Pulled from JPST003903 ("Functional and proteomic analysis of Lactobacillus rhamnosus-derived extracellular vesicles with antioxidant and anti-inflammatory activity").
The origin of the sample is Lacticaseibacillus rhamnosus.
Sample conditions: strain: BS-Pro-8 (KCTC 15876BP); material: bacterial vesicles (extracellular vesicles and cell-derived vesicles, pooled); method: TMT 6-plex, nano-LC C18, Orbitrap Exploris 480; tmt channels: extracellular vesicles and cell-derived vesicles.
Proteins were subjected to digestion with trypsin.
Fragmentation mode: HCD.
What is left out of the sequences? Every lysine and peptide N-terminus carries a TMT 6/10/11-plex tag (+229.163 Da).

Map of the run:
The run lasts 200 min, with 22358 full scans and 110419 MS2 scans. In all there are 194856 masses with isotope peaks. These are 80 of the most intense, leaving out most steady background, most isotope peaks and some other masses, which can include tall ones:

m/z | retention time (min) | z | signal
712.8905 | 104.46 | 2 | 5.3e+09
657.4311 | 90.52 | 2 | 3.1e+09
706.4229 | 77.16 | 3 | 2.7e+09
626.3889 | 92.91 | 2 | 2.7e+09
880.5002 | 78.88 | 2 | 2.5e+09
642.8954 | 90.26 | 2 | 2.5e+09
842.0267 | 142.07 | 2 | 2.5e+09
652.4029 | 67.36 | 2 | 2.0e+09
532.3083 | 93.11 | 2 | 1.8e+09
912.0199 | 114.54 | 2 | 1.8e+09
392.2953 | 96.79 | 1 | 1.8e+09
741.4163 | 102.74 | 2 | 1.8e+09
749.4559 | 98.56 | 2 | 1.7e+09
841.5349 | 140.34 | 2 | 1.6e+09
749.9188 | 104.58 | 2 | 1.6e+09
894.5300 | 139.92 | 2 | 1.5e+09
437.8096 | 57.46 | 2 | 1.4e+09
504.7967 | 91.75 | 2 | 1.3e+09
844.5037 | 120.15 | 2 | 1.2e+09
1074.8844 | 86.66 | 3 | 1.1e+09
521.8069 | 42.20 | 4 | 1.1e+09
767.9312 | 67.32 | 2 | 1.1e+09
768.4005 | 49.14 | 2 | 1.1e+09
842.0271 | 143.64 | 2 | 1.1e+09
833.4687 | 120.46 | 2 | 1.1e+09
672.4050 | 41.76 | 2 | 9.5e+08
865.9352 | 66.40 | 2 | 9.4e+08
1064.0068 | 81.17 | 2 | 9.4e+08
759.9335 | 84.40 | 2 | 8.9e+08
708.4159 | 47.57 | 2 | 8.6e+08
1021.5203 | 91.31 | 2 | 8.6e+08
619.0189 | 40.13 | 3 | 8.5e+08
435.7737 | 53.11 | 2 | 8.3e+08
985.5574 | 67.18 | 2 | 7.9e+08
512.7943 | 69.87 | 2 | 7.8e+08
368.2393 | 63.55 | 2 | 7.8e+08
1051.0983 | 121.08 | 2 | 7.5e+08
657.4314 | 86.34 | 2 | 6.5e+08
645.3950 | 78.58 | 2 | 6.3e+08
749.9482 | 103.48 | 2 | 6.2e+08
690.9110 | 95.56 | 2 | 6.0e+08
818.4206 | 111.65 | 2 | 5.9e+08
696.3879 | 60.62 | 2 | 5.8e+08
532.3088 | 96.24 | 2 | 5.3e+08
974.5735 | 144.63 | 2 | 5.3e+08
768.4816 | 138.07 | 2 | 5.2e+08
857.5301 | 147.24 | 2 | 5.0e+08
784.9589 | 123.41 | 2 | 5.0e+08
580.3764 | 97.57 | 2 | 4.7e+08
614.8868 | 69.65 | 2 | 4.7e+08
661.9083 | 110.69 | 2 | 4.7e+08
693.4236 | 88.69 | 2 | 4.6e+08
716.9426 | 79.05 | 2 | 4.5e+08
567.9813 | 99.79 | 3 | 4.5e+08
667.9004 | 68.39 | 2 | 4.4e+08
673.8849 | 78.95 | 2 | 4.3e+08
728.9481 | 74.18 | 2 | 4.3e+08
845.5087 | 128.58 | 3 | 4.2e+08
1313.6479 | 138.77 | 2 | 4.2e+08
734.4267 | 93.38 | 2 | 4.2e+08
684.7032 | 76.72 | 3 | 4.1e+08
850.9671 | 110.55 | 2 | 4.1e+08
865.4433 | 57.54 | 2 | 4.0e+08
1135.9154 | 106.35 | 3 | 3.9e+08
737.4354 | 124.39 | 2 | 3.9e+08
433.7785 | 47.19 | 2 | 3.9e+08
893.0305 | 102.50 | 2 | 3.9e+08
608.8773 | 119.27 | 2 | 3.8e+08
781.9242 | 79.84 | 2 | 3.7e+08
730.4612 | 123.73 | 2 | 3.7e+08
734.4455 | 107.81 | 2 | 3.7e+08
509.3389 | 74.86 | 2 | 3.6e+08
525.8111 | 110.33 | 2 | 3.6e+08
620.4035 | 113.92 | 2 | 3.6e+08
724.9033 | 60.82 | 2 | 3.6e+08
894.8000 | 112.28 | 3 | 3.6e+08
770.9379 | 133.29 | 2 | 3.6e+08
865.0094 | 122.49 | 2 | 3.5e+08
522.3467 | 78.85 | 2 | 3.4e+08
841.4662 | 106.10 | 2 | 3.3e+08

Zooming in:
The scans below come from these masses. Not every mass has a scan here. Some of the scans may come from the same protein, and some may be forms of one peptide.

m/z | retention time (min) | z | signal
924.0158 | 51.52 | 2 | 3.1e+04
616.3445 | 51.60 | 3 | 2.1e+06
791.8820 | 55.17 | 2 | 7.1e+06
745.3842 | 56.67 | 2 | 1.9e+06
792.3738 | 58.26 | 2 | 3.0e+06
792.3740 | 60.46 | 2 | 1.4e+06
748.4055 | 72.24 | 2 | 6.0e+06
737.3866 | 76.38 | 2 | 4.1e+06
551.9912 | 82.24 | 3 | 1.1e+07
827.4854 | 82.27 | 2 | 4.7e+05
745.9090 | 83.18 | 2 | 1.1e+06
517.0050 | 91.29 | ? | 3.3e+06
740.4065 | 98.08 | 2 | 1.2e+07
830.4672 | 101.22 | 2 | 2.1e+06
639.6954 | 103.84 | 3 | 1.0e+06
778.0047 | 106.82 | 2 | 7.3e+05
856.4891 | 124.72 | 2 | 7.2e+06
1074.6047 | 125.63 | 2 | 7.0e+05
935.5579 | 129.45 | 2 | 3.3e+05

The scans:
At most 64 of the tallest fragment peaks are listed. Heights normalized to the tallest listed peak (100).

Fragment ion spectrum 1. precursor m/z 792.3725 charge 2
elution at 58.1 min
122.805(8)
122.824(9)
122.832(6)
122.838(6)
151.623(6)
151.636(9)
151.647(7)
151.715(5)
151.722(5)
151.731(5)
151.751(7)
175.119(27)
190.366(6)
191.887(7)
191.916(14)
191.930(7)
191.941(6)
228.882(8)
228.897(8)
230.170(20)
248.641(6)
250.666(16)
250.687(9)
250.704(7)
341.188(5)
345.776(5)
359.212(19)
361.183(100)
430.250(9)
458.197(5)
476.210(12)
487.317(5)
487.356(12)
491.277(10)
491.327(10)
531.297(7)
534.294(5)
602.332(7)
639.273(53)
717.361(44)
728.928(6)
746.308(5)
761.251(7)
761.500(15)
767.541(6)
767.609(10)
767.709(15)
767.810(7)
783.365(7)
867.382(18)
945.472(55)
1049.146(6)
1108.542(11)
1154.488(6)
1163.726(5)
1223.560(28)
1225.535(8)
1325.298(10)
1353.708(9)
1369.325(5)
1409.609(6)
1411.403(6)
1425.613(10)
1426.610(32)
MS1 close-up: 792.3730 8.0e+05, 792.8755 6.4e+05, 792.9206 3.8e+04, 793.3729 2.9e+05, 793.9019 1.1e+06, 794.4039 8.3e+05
Matched peaks: 175.119 is y1; 361.183 is y3; 476.210 is y4; 639.273 is y5; 867.382 is y7; 1154.488 is y10; 1225.535 is y11; 359.212 is b1; 430.250 is b2; 531.297 is b3; 602.332 is b4; 717.361 is b5; 945.472 is b7; 1108.542 is b8; 1223.560 is b9; 458.197 is y4-H2O; 783.365 is p-H2O++; 230.170 is cleaved tag
Leading candidate: EATADIDYN[+0.9840]GER
Confidence: high, 99%
Could also be: -

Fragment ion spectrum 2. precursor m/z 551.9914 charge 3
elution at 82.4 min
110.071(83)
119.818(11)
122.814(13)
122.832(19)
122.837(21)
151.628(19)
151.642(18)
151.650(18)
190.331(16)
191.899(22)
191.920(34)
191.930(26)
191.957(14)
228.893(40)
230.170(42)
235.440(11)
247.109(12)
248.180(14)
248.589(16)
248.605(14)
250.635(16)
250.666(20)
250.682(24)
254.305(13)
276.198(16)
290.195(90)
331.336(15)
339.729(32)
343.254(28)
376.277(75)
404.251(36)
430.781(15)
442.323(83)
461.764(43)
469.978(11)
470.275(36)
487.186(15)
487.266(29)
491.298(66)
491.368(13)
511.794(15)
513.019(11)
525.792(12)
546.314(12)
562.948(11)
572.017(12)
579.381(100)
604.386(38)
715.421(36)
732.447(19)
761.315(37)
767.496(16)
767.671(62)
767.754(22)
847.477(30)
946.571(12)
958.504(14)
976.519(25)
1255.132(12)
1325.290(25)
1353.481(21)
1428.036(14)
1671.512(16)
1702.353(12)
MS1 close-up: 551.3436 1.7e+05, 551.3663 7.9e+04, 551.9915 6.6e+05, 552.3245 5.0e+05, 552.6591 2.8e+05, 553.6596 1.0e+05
Matched peaks: 376.277 is y1; 491.298 is y2; 604.386 is y3; 732.447 is y4; 847.477 is y5; 976.519 is y6; 343.254 is b1; 442.323 is b2; 579.381 is b3; 290.195 is b3++; 339.729 is b4++; 404.251 is b5++; 461.764 is b6++; 525.792 is b7++; 715.421 is y4-NH3; 958.504 is y6-H2O; 546.314 is p-NH3+++; 110.071 is imm. H; 230.170 is cleaved tag
Leading candidate: LVHVEDQLDK
Confidence: high, 99%
Could also be: -

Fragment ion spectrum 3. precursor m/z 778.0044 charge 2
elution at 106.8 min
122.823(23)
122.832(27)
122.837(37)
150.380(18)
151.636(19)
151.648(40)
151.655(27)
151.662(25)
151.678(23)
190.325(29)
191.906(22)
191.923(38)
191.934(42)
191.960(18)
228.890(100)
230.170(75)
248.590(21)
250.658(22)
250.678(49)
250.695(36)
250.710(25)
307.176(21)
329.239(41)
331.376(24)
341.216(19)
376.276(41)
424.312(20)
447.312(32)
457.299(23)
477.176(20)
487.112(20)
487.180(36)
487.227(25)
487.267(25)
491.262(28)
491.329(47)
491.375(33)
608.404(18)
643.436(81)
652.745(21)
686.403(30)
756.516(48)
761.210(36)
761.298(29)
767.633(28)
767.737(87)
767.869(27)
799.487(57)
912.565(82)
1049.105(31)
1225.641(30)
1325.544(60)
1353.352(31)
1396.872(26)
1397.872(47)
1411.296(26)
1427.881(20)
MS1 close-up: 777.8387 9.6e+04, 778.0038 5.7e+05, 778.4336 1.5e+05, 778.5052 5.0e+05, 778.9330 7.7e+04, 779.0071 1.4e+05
Matched peaks: 376.276 is y1; 447.312 is y2; 643.436 is y4; 756.516 is y5; 329.239 is b1; 457.299 is b2; 686.403 is b4; 799.487 is b5; 912.565 is b6; 230.170 is cleaved tag
Leading candidate: VQTQLLPVAK
Confidence: high, 99%
Could also be: -

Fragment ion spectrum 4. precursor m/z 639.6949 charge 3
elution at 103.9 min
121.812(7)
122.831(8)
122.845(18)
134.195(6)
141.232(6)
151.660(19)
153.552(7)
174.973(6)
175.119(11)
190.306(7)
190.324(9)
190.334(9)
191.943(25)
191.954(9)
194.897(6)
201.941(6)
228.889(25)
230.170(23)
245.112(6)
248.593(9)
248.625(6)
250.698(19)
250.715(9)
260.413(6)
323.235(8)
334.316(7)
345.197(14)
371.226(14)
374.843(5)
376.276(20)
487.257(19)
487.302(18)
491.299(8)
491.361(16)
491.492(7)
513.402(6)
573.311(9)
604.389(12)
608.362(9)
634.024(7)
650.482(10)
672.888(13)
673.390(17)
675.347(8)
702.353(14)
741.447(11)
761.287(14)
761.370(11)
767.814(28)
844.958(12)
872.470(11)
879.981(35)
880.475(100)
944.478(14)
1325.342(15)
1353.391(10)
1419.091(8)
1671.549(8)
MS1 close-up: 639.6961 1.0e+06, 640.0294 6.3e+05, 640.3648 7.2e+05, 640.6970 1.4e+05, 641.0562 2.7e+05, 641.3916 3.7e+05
Matched peaks: 175.119 is y1; 323.235 is y3++; 487.302 is y7++; 608.362 is y9++; 672.888 is y10++; 345.197 is b1; 573.311 is b3; 702.353 is b4; 944.478 is b6; 634.024 is p-NH3+++; 230.170 is cleaved tag; 673.390 is y10++ 13C
Leading candidate: DLDELEAAGELKR
Confidence: fairly high, 90%
Could also be: -

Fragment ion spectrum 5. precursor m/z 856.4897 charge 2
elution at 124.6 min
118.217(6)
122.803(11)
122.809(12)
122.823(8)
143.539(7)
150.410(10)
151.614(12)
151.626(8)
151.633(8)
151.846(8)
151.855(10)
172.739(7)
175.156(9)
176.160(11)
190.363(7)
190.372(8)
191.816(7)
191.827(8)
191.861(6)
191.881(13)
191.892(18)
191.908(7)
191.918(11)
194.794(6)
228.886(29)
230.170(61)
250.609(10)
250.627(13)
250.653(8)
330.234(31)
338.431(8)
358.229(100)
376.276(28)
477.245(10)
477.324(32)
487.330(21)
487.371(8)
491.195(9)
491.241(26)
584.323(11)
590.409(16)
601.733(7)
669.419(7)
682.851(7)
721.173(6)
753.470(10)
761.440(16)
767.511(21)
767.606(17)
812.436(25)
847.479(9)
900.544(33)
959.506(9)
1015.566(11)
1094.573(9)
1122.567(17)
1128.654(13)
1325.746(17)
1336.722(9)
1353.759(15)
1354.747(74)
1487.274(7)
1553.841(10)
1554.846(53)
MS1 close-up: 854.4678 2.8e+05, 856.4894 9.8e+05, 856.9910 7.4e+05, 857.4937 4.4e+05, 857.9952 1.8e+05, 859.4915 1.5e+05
Matched peaks: 376.276 is y1; 477.324 is y2; 590.409 is y3; 753.470 is y4; 900.544 is y5; 1015.566 is y6; 1128.654 is y7; 1354.747 is y9; 358.229 is b1; 584.323 is b3; 812.436 is b5; 959.506 is b6; 1122.567 is b7; 330.234 is a1; 1094.573 is a7; 847.479 is p-H2O++; 230.170 is cleaved tag
Leading candidate: QPELDFYITK
Confidence: high, 99%
Could also be: -

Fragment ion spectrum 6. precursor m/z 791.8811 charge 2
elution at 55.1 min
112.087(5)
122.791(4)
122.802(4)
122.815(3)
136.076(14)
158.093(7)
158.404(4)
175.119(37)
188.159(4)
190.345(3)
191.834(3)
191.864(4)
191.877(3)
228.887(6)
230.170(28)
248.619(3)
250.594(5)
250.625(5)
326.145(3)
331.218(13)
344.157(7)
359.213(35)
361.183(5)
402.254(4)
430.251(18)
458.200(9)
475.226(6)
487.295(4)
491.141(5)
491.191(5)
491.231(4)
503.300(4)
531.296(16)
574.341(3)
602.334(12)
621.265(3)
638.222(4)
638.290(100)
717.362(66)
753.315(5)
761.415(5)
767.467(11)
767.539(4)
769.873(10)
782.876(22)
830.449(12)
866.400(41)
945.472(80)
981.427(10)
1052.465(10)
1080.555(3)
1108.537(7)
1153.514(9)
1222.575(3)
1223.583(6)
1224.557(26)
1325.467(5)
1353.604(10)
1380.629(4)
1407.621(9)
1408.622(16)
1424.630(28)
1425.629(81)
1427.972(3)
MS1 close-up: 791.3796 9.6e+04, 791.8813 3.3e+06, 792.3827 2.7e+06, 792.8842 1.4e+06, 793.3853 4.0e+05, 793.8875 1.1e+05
Compared with scan 1, this peptide measures about 0.98 Da lighter. The peaks in common include scan 1's b2, b3, b4, b5, b7, b8, y1 and y3. Moved by the same mass: that scan's b9 to 1222.575, y4 to 475.226, y5 to 638.290, y7 to 866.400, y10 to 1153.514.
Matched peaks: 175.119 is y1; 361.183 is y3; 475.226 is y4; 638.290 is y5; 753.315 is y6; 866.400 is y7; 981.427 is y8; 1052.465 is y9; 1153.514 is y10; 1224.557 is y11; 359.213 is b1; 430.251 is b2; 531.296 is b3; 602.334 is b4; 717.362 is b5; 830.449 is b6; 945.472 is b7; 1108.537 is b8; 1222.575 is b9; 158.093 is y1-NH3; 344.157 is y3-NH3; 458.200 is y4-NH3; 621.265 is y5-NH3; 331.218 is a1; 402.254 is a2; 503.300 is a3; 574.341 is a4; 782.876 is p-H2O++; 112.087 is imm. R-NH3; 136.076 is imm. Y; 230.170 is cleaved tag
Leading candidate: EATADIDYNGER
Confidence: high, 99%
Could also be: -

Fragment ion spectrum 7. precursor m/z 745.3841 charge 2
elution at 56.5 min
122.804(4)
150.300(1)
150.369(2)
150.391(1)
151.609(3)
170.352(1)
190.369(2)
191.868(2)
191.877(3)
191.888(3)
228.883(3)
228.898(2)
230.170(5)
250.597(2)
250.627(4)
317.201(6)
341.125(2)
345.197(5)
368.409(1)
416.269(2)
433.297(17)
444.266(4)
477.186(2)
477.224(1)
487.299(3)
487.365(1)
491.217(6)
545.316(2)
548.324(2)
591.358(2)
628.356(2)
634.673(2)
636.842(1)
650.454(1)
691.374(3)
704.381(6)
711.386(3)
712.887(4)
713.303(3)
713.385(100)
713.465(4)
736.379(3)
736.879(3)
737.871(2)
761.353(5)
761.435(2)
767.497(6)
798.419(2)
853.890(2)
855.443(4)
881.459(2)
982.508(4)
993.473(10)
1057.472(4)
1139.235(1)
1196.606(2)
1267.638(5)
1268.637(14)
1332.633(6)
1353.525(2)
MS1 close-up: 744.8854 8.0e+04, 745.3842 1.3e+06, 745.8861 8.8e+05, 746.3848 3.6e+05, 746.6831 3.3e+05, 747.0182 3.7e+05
Matched peaks: 433.297 is y2; 548.324 is y3; 711.386 is y4; 798.419 is y5; 345.197 is b1; 444.266 is b2; 545.316 is b3; 1057.472 is b7; 881.459 is y6-CH4SO; 982.508 is y7-CH4SO; 993.473 is b7-CH4SO; 317.201 is a1; 416.269 is a2; 713.385 is p-CH4SO++; 736.379 is p-H2O++; 230.170 is cleaved tag; 736.879 is p-H2O++ 13C
Leading candidate: DVTM[+15.9949]SYDGK
Confidence: high, 99%
Could also be: -

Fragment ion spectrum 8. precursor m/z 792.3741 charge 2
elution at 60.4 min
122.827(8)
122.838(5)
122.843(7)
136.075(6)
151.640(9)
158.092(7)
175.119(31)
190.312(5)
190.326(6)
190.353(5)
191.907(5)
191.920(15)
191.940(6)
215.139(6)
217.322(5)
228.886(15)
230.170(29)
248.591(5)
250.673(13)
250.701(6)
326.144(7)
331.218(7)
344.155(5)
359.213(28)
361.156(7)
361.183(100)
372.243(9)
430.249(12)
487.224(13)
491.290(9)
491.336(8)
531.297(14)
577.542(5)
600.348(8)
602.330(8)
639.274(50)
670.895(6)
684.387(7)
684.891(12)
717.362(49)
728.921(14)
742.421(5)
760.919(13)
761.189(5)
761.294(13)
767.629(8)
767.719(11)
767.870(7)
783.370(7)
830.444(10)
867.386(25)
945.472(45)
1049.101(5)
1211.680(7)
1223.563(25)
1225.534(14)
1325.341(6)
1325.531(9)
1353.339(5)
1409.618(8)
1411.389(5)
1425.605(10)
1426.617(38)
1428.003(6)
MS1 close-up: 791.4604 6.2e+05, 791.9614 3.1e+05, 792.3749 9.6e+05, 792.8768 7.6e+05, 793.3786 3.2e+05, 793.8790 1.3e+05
The same precursor as scan 1, but 2 min later. Recurring here: that scan's b5, b7, b9, y1, y3, y5, y7 and y11.
Matched peaks: 175.119 is y1; 361.183 is y3; 639.274 is y5; 867.386 is y7; 1225.534 is y11; 359.213 is b1; 430.249 is b2; 531.297 is b3; 602.330 is b4; 717.362 is b5; 830.444 is b6; 945.472 is b7; 1223.563 is b9; 1409.618 is b11; 158.092 is y1-NH3; 344.155 is y3-NH3; 331.218 is a1; 783.370 is p-H2O++; 136.075 is imm. Y; 230.170 is cleaved tag
Leading candidate: EATADIDYN[+0.9840]GER
Confidence: high, 99%
Could also be: -

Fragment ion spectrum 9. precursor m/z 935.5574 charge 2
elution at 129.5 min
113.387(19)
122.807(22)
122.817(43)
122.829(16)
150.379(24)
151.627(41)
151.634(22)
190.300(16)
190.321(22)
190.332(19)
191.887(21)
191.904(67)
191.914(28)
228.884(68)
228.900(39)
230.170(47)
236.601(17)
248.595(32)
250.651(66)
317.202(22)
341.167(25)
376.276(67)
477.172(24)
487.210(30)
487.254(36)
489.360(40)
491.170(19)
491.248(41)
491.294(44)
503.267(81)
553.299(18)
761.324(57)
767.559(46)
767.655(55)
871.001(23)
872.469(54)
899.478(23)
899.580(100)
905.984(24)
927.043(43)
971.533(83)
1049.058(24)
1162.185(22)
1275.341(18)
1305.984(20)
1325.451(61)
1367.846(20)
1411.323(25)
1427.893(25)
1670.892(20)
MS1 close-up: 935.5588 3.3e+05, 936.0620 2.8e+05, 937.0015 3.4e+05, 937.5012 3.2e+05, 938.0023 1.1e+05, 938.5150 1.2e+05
Matched peaks: 376.276 is y1; 489.360 is y2; 899.580 is y6; 1367.846 is y11; 317.202 is b1; 503.267 is b3; 872.469 is b7; 971.533 is b8; 927.043 is p-NH3++; 230.170 is cleaved tag
Leading candidate: SADLANAVPEAILK
Confidence: medium, 80%
Could also be: none of these - very low, 20%

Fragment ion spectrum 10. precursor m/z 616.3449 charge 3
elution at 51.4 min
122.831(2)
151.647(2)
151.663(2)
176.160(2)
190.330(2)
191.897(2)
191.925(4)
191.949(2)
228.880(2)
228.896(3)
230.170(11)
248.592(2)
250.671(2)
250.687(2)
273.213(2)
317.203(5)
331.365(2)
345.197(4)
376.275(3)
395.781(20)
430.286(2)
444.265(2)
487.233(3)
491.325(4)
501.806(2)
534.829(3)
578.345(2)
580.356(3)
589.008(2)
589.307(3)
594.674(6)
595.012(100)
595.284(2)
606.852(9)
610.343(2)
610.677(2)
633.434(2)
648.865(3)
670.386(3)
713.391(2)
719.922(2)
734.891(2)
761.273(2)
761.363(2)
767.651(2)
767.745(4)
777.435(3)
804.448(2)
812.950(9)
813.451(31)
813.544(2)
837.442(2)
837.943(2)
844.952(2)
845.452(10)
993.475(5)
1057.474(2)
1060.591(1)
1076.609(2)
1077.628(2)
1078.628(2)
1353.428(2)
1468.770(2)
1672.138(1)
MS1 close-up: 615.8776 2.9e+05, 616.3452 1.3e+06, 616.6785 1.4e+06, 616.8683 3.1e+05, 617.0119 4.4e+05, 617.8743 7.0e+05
Relative to scan 7, this peptide measures about 357.26 Da heavier. The peaks in common include scan 7's b1, b2 and b7.
Matched peaks: 376.275 is y1; 395.781 is y3++; 534.829 is y5++; 578.345 is y6++; 345.197 is b1; 444.265 is b2; 1057.474 is b7; 761.363 is b5-H2O; 993.475 is b7-CH4SO; 317.203 is a1; 595.012 is p-CH4SO+++; 610.343 is p-H2O+++; 230.170 is cleaved tag; 610.677 is p-H2O+++ 13C
Leading candidate: DVTM[+15.9949]SYDGKK
Confidence: fairly high, 90%
Could also be: -

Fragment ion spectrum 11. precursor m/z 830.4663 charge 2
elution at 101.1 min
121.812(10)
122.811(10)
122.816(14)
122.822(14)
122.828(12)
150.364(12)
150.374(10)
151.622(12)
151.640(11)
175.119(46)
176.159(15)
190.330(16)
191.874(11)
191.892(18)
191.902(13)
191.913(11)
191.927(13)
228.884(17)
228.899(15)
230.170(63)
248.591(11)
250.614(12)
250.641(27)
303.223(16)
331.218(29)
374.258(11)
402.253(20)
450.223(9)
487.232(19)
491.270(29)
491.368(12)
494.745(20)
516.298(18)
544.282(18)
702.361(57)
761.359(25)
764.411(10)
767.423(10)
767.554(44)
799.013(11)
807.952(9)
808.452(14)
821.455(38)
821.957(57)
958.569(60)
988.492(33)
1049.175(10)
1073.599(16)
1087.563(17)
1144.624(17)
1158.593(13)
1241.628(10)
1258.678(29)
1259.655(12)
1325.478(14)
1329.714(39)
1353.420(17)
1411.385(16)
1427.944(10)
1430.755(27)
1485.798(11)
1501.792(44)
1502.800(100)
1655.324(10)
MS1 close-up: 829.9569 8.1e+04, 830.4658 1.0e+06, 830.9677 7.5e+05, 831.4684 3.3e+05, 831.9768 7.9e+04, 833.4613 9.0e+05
Matched peaks: 175.119 is y1; 958.569 is y9; 1073.599 is y10; 1144.624 is y11; 1258.678 is y12; 1329.714 is y13; 331.218 is b1; 402.253 is b2; 516.298 is b3; 702.361 is b5; 988.492 is b8; 1087.563 is b9; 1158.593 is b10; 1259.655 is b11; 1485.798 is b13; 1241.628 is b11-H2O; 303.223 is a1; 374.258 is a2; 821.455 is p-H2O++; 821.957 is p-NH3++; 230.170 is cleaved tag
Leading candidate: TANADSQAVATLLR
Confidence: high, 99%
Could also be: -

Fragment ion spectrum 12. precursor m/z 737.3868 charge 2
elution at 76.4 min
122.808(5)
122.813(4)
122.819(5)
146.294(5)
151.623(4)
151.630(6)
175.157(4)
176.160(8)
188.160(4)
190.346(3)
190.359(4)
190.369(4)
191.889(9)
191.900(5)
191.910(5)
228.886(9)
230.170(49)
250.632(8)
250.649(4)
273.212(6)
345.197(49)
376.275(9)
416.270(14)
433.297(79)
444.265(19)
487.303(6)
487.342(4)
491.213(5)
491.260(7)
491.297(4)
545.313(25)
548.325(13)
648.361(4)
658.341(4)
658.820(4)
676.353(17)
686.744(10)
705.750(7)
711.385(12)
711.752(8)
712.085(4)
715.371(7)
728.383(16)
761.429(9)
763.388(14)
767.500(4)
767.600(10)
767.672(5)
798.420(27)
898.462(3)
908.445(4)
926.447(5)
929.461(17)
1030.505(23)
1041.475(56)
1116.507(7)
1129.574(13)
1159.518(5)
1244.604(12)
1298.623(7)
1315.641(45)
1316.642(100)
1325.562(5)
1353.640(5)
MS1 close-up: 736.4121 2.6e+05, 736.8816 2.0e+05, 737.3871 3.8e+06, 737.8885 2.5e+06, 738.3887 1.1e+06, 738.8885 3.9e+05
Against scan 7, this peptide measures about 15.99 Da lighter. Recurring here: that scan's b1, b2, b3, y2, y3, y4 and y5. Moved by the same mass: that scan's b7 to 1041.475.
Matched peaks: 376.275 is y1; 433.297 is y2; 548.325 is y3; 711.385 is y4; 798.420 is y5; 929.461 is y6; 1030.505 is y7; 1129.574 is y8; 345.197 is b1; 444.265 is b2; 545.313 is b3; 676.353 is b4; 763.388 is b5; 926.447 is b6; 1041.475 is b7; 658.341 is b4-H2O; 908.445 is b6-H2O; 416.270 is a2; 648.361 is a4; 728.383 is p-H2O++; 230.170 is cleaved tag
Leading candidate: DVTMSYDGK
Confidence: high, 99%
Could also be: -

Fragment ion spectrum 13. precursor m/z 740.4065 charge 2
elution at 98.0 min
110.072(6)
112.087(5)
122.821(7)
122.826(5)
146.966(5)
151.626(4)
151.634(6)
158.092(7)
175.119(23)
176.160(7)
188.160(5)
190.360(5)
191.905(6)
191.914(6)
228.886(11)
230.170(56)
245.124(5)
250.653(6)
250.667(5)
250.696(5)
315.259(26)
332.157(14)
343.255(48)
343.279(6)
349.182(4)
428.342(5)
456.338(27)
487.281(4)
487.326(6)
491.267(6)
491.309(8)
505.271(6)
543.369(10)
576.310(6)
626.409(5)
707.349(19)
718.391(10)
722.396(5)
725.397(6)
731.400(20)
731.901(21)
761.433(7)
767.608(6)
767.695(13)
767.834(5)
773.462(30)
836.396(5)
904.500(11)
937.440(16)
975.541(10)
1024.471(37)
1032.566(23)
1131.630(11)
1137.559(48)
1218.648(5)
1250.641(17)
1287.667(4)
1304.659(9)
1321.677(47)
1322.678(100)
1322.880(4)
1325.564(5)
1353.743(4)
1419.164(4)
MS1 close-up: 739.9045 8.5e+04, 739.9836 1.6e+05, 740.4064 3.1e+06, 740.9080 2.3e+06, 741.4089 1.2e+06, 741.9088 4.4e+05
Matched peaks: 175.119 is y1; 349.182 is y3; 505.271 is y5; 576.310 is y6; 707.349 is y7; 836.396 is y8; 937.440 is y9; 1024.471 is y10; 1137.559 is y11; 343.255 is b1; 456.338 is b2; 543.369 is b3; 773.462 is b5; 904.500 is b6; 975.541 is b7; 1032.566 is b8; 1131.630 is b9; 1218.648 is b10; 158.092 is y1-NH3; 245.124 is y2-NH3; 332.157 is y3-NH3; 626.409 is b4-H2O; 1287.667 is b11-H2O; 315.259 is a1; 428.342 is a2; 731.400 is p-H2O++; 731.901 is p-NH3++; 112.087 is imm. R-NH3; 230.170 is cleaved tag
Leading candidate: LLSTEMAGVSSR
Confidence: high, 99%
Could also be: -

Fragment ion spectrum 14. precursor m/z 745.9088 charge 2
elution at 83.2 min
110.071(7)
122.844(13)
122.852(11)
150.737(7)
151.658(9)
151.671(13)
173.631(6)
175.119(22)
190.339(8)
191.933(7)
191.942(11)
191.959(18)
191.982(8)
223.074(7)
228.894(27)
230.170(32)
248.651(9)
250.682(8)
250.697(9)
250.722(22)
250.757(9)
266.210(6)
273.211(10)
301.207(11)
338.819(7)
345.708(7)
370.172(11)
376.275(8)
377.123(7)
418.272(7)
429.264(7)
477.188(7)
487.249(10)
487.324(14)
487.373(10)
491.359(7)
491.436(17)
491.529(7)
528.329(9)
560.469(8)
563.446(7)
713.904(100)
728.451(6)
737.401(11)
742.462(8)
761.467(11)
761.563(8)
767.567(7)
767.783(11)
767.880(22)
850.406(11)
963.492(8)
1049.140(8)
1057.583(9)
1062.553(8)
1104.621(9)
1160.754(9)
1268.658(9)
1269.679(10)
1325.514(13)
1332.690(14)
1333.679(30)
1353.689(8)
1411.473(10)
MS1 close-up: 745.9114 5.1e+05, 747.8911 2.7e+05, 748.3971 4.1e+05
Matched peaks: 175.119 is y1; 850.406 is y7; 963.492 is y8; 1062.553 is y9; 301.207 is b1; 429.264 is b2; 528.329 is b3; 742.462 is b5; 1104.621 is b8; 370.172 is y3-NH3; 273.211 is a1; 737.401 is p-NH3++; 230.170 is cleaved tag
Leading candidate: AQVITFQSPDR
Confidence: high, 99%
Could also be: -

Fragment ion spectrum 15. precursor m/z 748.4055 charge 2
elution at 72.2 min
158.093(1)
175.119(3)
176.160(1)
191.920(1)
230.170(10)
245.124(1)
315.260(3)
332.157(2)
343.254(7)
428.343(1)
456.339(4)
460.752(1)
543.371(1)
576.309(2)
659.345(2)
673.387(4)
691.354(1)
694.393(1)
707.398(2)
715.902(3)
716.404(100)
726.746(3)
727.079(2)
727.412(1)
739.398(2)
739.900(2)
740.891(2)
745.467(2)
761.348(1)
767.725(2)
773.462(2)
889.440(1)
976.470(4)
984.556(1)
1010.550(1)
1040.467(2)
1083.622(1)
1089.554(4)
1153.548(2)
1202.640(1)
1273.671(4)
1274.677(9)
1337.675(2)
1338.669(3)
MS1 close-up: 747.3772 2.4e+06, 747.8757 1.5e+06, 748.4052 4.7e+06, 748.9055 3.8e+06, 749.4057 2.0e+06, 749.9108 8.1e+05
Compared with scan 13, this peptide measures about 16.00 Da heavier. The peaks in common include scan 13's b1, b2, b3, b5, y1 and y6. Moved by the same mass: that scan's y10 to 1040.467, y11 to 1153.548.
Matched peaks: 175.119 is y1; 576.309 is y6; 1040.467 is y10; 1153.548 is y11; 343.254 is b1; 456.339 is b2; 543.371 is b3; 773.462 is b5; 158.093 is y1-NH3; 245.124 is y2-NH3; 332.157 is y3-NH3; 659.345 is y7-CH4SO; 889.440 is y9-CH4SO; 976.470 is y10-CH4SO; 1089.554 is y11-CH4SO; 984.556 is b8-CH4SO; 1083.622 is b9-CH4SO; 315.260 is a1; 428.343 is a2; 745.467 is a5; 716.404 is p-CH4SO++; 739.398 is p-H2O++; 230.170 is cleaved tag; 739.900 is p-H2O++ 13C
Leading candidate: LLSTEM[+15.9949]AGVSSR
Confidence: high, 99%
Could also be: -

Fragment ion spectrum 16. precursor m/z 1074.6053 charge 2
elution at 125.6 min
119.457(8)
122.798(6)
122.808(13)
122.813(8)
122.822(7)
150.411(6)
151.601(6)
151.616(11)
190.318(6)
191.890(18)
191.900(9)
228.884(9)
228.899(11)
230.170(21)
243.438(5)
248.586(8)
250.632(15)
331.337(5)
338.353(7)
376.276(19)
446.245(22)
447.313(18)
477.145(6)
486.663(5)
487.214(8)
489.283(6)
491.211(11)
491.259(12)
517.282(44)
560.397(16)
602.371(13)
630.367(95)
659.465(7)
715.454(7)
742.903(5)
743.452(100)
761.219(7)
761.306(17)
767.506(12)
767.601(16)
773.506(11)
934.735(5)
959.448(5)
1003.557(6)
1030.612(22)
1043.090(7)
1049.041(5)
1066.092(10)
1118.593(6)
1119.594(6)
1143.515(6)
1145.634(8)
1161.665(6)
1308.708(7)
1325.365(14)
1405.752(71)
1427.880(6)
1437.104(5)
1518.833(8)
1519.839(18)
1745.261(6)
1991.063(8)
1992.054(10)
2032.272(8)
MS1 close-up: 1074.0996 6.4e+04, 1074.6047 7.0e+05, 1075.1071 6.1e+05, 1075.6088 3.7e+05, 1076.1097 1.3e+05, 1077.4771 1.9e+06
Matched peaks: 376.276 is y1; 447.313 is y2; 560.397 is y3; 659.465 is y4; 773.506 is y5; 1030.612 is y8; 1145.634 is y9; 1308.708 is y10; 1405.752 is y11; 1518.833 is y12; 446.245 is b2; 517.282 is b3; 630.367 is b4; 743.452 is b5; 1003.557 is b7; 1118.593 is b8; 489.283 is a3; 602.371 is a4; 715.454 is a5; 1066.092 is p-NH3++; 230.170 is cleaved tag; 1119.594 is b8 13C
Leading candidate: SEAIIPYDAGENVLAK
Confidence: high, 99%
Could also be: -

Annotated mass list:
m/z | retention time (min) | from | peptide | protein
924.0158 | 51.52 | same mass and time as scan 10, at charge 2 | DVTM[+15.9949]SYDGKK | ABC transporter ATP-binding protein (A0AB74IDW0)
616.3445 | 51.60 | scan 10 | DVTM[+15.9949]SYDGKK | ABC transporter ATP-binding protein (A0AB74IDW0)
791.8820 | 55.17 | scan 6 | EATADIDYNGER | ABC transporter ATP-binding protein (A0AB74IDW0)
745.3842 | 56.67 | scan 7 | DVTM[+15.9949]SYDGK | ABC transporter ATP-binding protein (A0AB74IDW0)
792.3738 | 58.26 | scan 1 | EATADIDYN[+0.9840]GER | ABC transporter ATP-binding protein (A0AB74IDW0)
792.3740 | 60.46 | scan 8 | EATADIDYN[+0.9840]GER | ABC transporter ATP-binding protein (A0AB74IDW0)
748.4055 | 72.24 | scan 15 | LLSTEM[+15.9949]AGVSSR | ABC transporter ATP-binding protein (A0AB74IDW0)
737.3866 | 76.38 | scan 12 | DVTMSYDGK | ABC transporter ATP-binding protein (A0AB74IDW0)
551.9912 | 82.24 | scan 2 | LVHVEDQLDK | ABC transporter ATP-binding protein (A0AB74IDW0)
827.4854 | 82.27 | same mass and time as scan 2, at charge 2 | LVHVEDQLDK | ABC transporter ATP-binding protein (A0AB74IDW0)
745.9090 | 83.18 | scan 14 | AQVITFQSPDR | holB
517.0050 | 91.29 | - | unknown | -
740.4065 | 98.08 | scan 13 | LLSTEMAGVSSR | ABC transporter ATP-binding protein (A0AB74IDW0)
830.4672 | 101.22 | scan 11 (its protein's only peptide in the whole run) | TANADSQAVATLLR | DUF3290 domain-containing protein (A0A0E3D1S4) (rests on one peptide)
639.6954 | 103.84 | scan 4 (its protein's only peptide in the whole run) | DLDELEAAGELKR | DeoR family transcriptional regulator (A0A171J982) (rests on one peptide)
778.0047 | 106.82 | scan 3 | VQTQLLPVAK | holB
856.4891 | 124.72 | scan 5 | QPELDFYITK | ABC transporter ATP-binding protein (A0AB74IDW0)
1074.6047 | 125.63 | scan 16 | SEAIIPYDAGENVLAK | ABC transporter ATP-binding protein (A0AB74IDW0)
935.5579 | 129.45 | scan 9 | SADLANAVPEAILK (uncertain) | ABC transporter ATP-binding protein (A0AB74IDW0), if the peptide is right

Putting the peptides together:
- Scans 1, 2, 5, 6, 7, 8, 10, 12, 13, 15 and 16: 7 peptides of ABC transporter ATP-binding protein (E6L36_10105, A0AB74IDW0). These scans cover residues 7-16, 120-129, 270-285 and 299-332 of its 353 residues. Scan 9 may belong here too.
- Scans 3 and 14: 2 peptides of DNA polymerase III subunit delta (holB, A0A180AH55). These scans cover residues 160-170 and 234-243 of its 325 residues.